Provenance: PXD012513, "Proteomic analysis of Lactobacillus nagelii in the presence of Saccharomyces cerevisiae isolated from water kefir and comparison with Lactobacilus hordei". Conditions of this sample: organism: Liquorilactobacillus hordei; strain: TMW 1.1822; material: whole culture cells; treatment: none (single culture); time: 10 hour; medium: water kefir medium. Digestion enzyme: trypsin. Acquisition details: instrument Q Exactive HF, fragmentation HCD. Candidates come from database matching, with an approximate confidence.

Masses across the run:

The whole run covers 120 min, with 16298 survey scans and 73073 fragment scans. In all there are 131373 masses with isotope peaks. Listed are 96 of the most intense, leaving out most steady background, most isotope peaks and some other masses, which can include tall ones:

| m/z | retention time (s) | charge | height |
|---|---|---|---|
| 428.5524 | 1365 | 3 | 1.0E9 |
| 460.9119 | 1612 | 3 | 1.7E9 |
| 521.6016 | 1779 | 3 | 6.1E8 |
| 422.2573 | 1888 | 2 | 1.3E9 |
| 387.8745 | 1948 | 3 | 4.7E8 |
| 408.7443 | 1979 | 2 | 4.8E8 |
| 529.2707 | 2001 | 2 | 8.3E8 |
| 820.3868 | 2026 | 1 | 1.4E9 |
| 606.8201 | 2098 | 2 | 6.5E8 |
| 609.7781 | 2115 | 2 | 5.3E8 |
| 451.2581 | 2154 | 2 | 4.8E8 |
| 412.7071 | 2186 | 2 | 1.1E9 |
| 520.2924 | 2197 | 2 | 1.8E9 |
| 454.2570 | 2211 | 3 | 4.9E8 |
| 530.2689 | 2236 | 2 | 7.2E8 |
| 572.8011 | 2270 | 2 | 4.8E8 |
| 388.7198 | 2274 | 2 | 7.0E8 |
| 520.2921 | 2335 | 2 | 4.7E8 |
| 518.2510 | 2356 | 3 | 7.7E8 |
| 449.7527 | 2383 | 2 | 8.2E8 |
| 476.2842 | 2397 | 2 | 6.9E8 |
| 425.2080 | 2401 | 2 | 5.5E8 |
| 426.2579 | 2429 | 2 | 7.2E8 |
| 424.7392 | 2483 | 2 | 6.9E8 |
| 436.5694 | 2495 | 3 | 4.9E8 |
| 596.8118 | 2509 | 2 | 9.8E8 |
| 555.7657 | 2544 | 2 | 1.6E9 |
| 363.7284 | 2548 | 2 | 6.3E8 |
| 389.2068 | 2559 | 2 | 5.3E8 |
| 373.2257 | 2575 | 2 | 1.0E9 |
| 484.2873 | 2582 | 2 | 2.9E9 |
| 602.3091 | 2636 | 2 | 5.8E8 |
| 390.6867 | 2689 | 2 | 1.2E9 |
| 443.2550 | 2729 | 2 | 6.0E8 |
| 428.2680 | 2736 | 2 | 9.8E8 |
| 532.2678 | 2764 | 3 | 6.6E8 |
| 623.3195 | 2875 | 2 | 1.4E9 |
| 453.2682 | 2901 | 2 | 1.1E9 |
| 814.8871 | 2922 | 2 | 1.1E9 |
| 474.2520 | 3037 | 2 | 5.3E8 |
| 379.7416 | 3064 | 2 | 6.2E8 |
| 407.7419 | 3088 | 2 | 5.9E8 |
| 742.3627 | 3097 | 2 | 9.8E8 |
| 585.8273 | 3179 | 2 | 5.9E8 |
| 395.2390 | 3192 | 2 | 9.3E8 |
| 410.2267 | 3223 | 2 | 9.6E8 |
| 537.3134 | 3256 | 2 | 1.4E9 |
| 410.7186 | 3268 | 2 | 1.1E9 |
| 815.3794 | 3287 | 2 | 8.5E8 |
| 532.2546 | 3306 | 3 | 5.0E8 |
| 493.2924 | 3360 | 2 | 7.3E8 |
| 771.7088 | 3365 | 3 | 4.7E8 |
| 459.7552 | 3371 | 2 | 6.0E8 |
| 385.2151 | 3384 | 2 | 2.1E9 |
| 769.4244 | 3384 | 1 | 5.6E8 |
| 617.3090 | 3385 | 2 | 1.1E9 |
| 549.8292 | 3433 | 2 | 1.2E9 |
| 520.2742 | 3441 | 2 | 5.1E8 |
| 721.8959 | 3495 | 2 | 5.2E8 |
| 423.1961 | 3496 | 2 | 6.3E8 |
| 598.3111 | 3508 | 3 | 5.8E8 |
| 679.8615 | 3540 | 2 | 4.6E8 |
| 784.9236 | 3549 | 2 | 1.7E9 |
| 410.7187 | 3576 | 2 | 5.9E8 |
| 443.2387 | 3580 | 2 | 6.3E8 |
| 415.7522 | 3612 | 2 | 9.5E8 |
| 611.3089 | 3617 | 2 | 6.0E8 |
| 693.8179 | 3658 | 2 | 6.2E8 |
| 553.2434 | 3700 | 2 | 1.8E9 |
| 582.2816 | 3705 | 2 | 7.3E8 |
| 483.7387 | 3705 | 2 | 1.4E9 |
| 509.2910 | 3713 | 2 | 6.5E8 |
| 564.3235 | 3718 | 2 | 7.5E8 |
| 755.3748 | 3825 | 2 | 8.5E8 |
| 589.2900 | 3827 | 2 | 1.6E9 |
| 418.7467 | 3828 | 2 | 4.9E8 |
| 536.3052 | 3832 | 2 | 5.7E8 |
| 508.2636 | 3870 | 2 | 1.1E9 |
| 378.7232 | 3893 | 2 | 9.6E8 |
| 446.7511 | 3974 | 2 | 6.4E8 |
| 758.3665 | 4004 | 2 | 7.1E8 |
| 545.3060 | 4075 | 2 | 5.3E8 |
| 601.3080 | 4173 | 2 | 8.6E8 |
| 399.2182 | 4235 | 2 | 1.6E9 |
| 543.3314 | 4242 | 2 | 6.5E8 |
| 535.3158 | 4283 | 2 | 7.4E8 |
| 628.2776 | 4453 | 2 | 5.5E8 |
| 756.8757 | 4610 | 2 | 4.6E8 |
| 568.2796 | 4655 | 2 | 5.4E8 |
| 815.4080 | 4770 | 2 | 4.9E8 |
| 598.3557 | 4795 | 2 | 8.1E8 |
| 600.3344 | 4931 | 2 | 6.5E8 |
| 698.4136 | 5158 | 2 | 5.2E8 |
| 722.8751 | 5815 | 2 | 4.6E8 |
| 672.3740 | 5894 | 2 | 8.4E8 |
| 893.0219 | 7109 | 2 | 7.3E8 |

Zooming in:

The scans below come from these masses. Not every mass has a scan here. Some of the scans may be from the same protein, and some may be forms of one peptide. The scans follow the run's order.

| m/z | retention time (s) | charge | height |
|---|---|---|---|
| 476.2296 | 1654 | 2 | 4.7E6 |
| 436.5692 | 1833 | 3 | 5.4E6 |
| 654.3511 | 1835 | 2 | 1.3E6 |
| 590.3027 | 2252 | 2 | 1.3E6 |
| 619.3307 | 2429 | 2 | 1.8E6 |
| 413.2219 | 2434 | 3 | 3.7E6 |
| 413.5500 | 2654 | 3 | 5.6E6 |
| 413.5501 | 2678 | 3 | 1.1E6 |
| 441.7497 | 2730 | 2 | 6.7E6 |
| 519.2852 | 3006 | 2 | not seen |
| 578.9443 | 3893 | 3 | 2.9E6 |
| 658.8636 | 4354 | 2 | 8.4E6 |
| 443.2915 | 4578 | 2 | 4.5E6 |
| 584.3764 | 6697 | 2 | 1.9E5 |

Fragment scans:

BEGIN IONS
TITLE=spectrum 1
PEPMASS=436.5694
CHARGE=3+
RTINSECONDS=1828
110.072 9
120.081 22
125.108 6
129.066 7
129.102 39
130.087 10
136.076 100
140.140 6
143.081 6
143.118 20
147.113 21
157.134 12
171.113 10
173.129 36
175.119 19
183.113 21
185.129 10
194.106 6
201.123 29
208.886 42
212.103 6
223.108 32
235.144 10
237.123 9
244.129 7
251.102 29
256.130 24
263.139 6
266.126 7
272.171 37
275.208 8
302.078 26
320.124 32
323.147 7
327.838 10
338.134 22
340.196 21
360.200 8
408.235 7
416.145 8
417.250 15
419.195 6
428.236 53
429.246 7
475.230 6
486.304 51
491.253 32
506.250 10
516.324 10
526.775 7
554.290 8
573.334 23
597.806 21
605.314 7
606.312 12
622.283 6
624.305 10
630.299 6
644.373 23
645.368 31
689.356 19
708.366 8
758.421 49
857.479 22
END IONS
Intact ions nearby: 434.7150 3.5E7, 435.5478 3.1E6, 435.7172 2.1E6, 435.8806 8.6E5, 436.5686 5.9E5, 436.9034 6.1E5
Possible peptides:
  LSSYVNASPNKK | confident, 99%
From: Zinc metalloprotease (BSQ49_06720, A0A3Q8CKD5, Liquorilactobacillus hordei)
Assigned peaks: 147.11 is y1, 275.21 is y2, 486.30 is y4, 573.33 is y5, 644.37 is y6, 758.42 is y7, 857.48 is y8, 429.25 is y8++, 554.29 is y10++, 597.81 is y11++, 201.12 is b2, 129.10 is y1-H2O, 130.09 is y1-NH3, 235.14 is y4-NH3++, 183.11 is b2-H2O, 173.13 is a2, 256.13 is internal-ASP, 320.12 is internal-SSY-H2O, 338.13 is internal-SSY, 340.20 is internal-PNK, 136.08 is imm(Y)

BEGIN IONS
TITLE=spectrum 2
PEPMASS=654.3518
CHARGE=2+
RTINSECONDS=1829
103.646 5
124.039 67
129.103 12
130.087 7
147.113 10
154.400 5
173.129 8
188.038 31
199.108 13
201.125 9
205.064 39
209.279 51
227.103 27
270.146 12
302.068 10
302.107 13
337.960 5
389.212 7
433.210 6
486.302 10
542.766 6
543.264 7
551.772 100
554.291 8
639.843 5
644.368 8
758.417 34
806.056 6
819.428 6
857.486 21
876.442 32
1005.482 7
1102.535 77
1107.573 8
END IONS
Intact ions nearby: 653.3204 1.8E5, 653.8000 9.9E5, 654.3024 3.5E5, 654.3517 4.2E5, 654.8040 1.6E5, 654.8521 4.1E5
The same neutral mass as scan 1, in a different charge state and at about the same time. Shared peaks include scan 1's b2, y1, y4, y6, y7, y8 and y10++.
Possible peptides:
  LSSYVNASPNKK | confident, 99%
From: Zinc metalloprotease (BSQ49_06720, A0A3Q8CKD5, Liquorilactobacillus hordei)
Assigned peaks: 147.11 is y1, 486.30 is y4, 644.37 is y6, 758.42 is y7, 857.49 is y8, 1107.57 is y10, 554.29 is y10++, 201.13 is b2, 129.10 is y1-H2O, 130.09 is y1-NH3, 270.15 is b3-H2O, 433.21 is b4-H2O, 173.13 is a2

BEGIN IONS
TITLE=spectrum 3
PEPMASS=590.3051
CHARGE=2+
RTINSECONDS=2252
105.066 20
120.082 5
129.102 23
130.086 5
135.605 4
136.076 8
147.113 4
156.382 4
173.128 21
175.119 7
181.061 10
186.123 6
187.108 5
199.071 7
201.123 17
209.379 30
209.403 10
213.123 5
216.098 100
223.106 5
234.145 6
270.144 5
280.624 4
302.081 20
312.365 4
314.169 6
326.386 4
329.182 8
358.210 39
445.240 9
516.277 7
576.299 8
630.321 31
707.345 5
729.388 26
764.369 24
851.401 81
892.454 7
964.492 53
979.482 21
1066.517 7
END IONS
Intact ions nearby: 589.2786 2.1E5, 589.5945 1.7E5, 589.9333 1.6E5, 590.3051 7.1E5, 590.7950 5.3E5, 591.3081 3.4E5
Against scan 1, this peptide measures about 128.09 Da lighter. The peaks in common include that scan's b2 and y1. Moved by the same mass: scan 1's y4 to 358.21 (y3 here), y5 to 445.24 (y4 here), y6 to 516.28 (y5 here), y7 to 630.32 (y6 here), y8 to 729.39 (y7 here).
Possible peptides:
  LSSYVNASPNK | confident, 99%
From: Zinc metalloprotease (BSQ49_06720, A0A3Q8CKD5, Liquorilactobacillus hordei)
Assigned peaks: 147.11 is y1, 358.21 is y3, 445.24 is y4, 516.28 is y5, 630.32 is y6, 729.39 is y7, 892.45 is y8, 979.48 is y9, 1066.52 is y10, 201.12 is b2, 129.10 is y1-H2O, 130.09 is y1-NH3, 270.14 is b3-H2O, 173.13 is a2, 136.08 is imm(Y)
Apparently also in the isolation window: SQISGMTQATR [z=2] - 175.12 is y1, 216.10 is b2, 329.18 is b3, 764.37 is y7, 851.40 is y8, 964.49 is y9

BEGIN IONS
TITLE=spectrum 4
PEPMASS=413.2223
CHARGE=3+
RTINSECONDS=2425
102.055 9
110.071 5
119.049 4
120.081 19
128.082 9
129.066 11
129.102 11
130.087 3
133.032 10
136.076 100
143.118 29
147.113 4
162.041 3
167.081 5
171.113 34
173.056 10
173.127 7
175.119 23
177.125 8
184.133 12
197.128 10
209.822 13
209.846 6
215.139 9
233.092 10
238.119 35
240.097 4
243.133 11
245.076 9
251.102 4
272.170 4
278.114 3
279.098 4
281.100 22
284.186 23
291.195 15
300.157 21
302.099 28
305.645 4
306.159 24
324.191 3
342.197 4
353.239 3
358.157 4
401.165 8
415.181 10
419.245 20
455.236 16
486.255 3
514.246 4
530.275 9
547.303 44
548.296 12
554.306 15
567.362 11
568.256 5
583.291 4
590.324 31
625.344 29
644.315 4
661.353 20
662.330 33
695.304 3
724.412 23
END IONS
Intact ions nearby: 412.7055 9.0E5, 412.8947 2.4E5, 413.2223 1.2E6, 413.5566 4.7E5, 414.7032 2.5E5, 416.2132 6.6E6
Possible peptides:
  VGDEIVAVNGHK | confident, 99%
From: Zinc metalloprotease (BSQ49_06720, A0A3Q8CKD5, Liquorilactobacillus hordei)
Assigned peaks: 147.11 is y1, 455.24 is y4, 554.31 is y5, 625.34 is y6, 724.41 is y7, 419.25 is y8++, 401.17 is b4, 514.25 is b5, 130.09 is y1-NH3, 129.10 is a2, 486.26 is a5, 102.06 is imm(E), 110.07 is imm(H)

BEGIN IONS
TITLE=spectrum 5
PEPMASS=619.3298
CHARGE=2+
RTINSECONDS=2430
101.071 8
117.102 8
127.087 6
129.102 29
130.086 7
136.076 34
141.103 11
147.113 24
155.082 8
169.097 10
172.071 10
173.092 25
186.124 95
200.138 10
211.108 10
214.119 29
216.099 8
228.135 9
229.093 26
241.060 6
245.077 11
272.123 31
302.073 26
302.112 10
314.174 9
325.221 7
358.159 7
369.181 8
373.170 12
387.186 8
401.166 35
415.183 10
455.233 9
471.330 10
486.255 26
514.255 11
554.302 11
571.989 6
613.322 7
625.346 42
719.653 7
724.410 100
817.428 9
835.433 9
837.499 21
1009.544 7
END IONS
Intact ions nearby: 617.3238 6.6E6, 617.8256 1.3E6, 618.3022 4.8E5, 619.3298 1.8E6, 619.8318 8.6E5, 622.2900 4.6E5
Same neutral mass as scan 4, at another charge and at about the same time. The peaks in common include scan 4's b4, b5, y1, y4, y5, y6 and y7.
Possible peptides:
  VGDEIVAVNGHK | confident, 99%
From: Zinc metalloprotease (BSQ49_06720, A0A3Q8CKD5, Liquorilactobacillus hordei)
Assigned peaks: 147.11 is y1, 455.23 is y4, 554.30 is y5, 625.35 is y6, 724.41 is y7, 837.50 is y8, 272.12 is b3, 401.17 is b4, 514.26 is b5, 613.32 is b6, 130.09 is y1-NH3, 129.10 is a2, 373.17 is a4, 486.26 is a5, 358.16 is internal-DEI, 415.18 is internal-GDEI

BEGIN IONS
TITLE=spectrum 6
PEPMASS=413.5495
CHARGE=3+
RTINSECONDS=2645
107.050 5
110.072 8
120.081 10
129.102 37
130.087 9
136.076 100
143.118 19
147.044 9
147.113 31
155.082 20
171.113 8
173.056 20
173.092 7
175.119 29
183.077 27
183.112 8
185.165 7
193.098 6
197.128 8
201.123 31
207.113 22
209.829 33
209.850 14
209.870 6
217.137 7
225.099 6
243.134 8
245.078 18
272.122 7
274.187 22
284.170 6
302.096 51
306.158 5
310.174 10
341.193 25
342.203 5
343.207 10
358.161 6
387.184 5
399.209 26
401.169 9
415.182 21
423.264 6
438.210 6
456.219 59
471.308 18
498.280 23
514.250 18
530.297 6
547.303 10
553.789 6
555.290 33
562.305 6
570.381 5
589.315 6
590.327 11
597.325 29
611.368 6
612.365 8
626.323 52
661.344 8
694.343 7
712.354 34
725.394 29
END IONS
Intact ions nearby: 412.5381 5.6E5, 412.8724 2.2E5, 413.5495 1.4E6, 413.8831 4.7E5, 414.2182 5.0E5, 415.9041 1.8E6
Relative to scan 4, this peptide measures about 0.98 Da heavier. Recurring here: scan 4's b4, b5 and y1. Moved by the same mass: that scan's y4 to 456.22, y5 to 555.29, y6 to 626.32, y7 to 725.39.
Possible peptides:
  VGDEIVAVN(deam)GHK | confident, 99%
From: Zinc metalloprotease (BSQ49_06720, A0A3Q8CKD5, Liquorilactobacillus hordei)
Assigned peaks: 147.11 is y1, 284.17 is y2, 341.19 is y3, 456.22 is y4, 555.29 is y5, 626.32 is y6, 725.39 is y7, 272.12 is b3, 401.17 is b4, 514.25 is b5, 130.09 is y1-NH3, 438.21 is y4-H2O, 129.10 is a2, 302.10 is internal-GDE, 342.20 is internal-EIV, 358.16 is internal-DEI, 415.18 is internal-GDEI, 110.07 is imm(H)

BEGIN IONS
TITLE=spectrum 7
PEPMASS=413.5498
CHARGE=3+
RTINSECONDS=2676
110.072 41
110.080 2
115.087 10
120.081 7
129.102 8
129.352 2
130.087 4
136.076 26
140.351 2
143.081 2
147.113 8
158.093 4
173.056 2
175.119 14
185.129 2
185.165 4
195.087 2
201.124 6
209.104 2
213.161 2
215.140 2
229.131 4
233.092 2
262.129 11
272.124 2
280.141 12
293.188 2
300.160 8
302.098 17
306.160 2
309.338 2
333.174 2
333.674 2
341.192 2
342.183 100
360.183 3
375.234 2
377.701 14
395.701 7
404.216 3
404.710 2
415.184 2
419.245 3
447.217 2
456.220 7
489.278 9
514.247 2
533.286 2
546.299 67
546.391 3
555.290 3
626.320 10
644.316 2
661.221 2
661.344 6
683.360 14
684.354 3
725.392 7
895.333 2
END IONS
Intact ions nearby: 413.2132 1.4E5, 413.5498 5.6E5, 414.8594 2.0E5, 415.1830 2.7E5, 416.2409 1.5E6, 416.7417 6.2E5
The same precursor as scan 6. Shared peaks include scan 6's b3, b5, y1, y3, y4, y5, y6 and y7.
Possible peptides:
  VGDEIVAVN(deam)GHK | fairly confident, 95%
From: Zinc metalloprotease (BSQ49_06720, A0A3Q8CKD5, Liquorilactobacillus hordei)
Assigned peaks: 147.11 is y1, 341.19 is y3, 456.22 is y4, 555.29 is y5, 626.32 is y6, 725.39 is y7, 272.12 is b3, 514.25 is b5, 684.35 is b7, 130.09 is y1-NH3, 129.10 is a2, 110.07 is imm(H)

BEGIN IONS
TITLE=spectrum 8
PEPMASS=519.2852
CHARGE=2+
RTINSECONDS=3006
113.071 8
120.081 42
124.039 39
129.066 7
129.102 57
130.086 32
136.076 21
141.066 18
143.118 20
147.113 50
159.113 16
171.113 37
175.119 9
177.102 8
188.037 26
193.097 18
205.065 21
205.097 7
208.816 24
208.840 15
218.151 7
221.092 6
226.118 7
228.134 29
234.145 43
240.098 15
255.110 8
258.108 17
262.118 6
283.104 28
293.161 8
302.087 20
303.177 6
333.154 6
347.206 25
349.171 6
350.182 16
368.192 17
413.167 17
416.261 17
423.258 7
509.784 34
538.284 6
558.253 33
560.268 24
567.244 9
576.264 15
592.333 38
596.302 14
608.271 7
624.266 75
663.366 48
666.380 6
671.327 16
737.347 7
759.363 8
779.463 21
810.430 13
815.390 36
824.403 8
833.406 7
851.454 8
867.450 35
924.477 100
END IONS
Possible peptides:
  IGGFATSSVAK | confident, 99%
From: Zinc metalloprotease (BSQ49_06720, A0A3Q8CKD5, Liquorilactobacillus hordei)
Assigned peaks: 147.11 is y1, 218.15 is y2, 592.33 is y6, 663.37 is y7, 810.43 is y8, 867.45 is y9, 924.48 is y10, 171.11 is b2, 228.13 is b3, 129.10 is y1-H2O, 130.09 is y1-NH3, 143.12 is a2, 262.12 is internal-GGF, 333.15 is internal-GGFA, 120.08 is imm(F)

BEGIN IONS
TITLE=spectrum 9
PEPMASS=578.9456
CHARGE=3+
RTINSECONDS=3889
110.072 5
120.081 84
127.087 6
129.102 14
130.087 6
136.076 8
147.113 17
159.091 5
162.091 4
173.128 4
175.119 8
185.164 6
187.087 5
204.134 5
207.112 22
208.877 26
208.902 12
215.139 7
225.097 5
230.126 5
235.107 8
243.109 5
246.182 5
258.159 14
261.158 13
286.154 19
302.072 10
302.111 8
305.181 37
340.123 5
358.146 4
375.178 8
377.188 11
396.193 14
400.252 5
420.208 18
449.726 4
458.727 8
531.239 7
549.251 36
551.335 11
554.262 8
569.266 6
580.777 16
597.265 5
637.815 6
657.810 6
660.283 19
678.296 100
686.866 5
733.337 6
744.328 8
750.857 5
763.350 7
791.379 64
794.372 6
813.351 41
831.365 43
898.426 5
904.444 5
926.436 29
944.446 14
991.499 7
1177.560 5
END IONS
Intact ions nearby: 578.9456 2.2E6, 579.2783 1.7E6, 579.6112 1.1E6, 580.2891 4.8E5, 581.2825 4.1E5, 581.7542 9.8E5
Possible peptides:
  FSVSHDASIIEEDGTK | confident, 99%
From: Zinc metalloprotease (BSQ49_06720, A0A3Q8CKD5, Liquorilactobacillus hordei)
Assigned peaks: 147.11 is y1, 305.18 is y3, 420.21 is y4, 549.25 is y5, 678.30 is y6, 791.38 is y7, 396.19 is y7++, 991.50 is y9, 1177.56 is y11, 657.81 is y12++, 750.86 is y14++, 794.37 is y15++, 235.11 is b2, 744.33 is b7, 831.37 is b8, 944.45 is b9, 129.10 is y1-H2O, 130.09 is y1-NH3, 531.24 is y5-H2O, 660.28 is y6-H2O, 813.35 is b8-H2O, 926.44 is b9-H2O, 207.11 is a2, 225.10 is internal-SH, 340.12 is internal-SHD, 110.07 is imm(H), 120.08 is imm(F)

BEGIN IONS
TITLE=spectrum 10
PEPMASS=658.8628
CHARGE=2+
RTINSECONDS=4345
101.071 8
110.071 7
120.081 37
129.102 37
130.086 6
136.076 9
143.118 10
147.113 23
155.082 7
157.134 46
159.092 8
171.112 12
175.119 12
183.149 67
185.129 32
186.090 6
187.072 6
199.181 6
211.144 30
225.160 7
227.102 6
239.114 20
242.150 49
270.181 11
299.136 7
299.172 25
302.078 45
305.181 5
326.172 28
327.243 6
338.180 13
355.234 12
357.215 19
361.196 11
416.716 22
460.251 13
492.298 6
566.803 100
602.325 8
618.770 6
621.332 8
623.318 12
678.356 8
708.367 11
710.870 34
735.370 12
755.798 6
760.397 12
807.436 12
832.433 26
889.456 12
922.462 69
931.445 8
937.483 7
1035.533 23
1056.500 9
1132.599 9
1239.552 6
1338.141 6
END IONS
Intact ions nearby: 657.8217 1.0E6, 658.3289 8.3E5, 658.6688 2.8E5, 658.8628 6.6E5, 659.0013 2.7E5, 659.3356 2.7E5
Possible peptides:
  IAPIDVQFQSAK | confident, 99%
From: Zinc metalloprotease (BSQ49_06720, A0A3Q8CKD5, Liquorilactobacillus hordei)
Assigned peaks: 147.11 is y1, 305.18 is y3, 708.37 is y6, 807.44 is y7, 922.46 is y8, 1132.60 is y10, 566.80 is y10++, 602.33 is y11++, 185.13 is b2, 129.10 is y1-H2O, 130.09 is y1-NH3, 157.13 is a2, 326.17 is internal-PID, 101.07 is imm(Q), 120.08 is imm(F)

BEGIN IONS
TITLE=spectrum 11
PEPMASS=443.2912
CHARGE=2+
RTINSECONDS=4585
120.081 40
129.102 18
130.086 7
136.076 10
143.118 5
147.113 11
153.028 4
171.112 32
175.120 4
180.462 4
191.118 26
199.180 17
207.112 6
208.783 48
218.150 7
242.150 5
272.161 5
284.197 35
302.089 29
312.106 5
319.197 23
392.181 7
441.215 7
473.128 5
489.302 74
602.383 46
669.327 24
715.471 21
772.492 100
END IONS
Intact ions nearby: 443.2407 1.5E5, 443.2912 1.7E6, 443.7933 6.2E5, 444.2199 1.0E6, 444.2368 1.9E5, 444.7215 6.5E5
Possible peptides:
  IGLIGITAK | confident, 99%
From: Zinc metalloprotease (BSQ49_06720, A0A3Q8CKD5, Liquorilactobacillus hordei)
Assigned peaks: 147.11 is y1, 218.15 is y2, 319.20 is y3, 489.30 is y5, 602.38 is y6, 715.47 is y7, 772.49 is y8, 171.11 is b2, 284.20 is b3, 129.10 is y1-H2O, 130.09 is y1-NH3, 143.12 is a2, 272.16 is internal-GIT

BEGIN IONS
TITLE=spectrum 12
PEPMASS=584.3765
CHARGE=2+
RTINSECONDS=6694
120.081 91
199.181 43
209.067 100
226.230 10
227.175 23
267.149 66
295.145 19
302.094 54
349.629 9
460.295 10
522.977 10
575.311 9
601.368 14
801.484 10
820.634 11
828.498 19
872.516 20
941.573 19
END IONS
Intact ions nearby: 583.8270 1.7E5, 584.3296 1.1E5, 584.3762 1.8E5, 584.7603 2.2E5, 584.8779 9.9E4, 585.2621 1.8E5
Possible peptides:
  IILNIIEAIR | fairly confident, 85%
  LLLNILEAIR | doubtful, 5%
The sequence fits with Ile and with Leu.
From: Zinc metalloprotease (BSQ49_06720, A0A3Q8CKD5, Liquorilactobacillus hordei)
Assigned peaks for the leading candidate: 601.37 is y5, 828.50 is y7, 941.57 is y8, 227.18 is b2, 199.18 is a2

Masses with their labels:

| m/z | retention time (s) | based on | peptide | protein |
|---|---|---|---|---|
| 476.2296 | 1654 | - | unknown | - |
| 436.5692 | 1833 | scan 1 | LSSYVNASPNKK | Zinc metalloprotease (A0A3Q8CKD5) |
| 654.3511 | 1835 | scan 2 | LSSYVNASPNKK | Zinc metalloprotease (A0A3Q8CKD5) |
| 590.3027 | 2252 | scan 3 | LSSYVNASPNK | Zinc metalloprotease (A0A3Q8CKD5) |
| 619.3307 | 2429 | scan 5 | VGDEIVAVNGHK | Zinc metalloprotease (A0A3Q8CKD5) |
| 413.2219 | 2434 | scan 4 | VGDEIVAVNGHK | Zinc metalloprotease (A0A3Q8CKD5) |
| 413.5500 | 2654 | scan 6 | VGDEIVAVN(deam)GHK | Zinc metalloprotease (A0A3Q8CKD5) |
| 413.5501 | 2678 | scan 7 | VGDEIVAVN(deam)GHK | Zinc metalloprotease (A0A3Q8CKD5) |
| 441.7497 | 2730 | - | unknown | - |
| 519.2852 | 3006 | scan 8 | IGGFATSSVAK | Zinc metalloprotease (A0A3Q8CKD5) |
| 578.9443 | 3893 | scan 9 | FSVSHDASIIEEDGTK | Zinc metalloprotease (A0A3Q8CKD5) |
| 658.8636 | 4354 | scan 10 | IAPIDVQFQSAK | Zinc metalloprotease (A0A3Q8CKD5) |
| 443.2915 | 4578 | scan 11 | IGLIGITAK | Zinc metalloprotease (A0A3Q8CKD5) |
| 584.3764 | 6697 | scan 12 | IILNIIEAIR | Zinc metalloprotease (A0A3Q8CKD5) |

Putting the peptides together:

- Scans 1, 2, 3, 4, 5, 6, 7, 8, 9, 10, 11 and 12: 8 peptides of Zinc metalloprotease (BSQ49_06720, A0A3Q8CKD5, Liquorilactobacillus hordei). These scans cover residues 138-153, 156-167, 209-219, 225-236, 243-254, 282-290 and 380-389 of its 427 residues.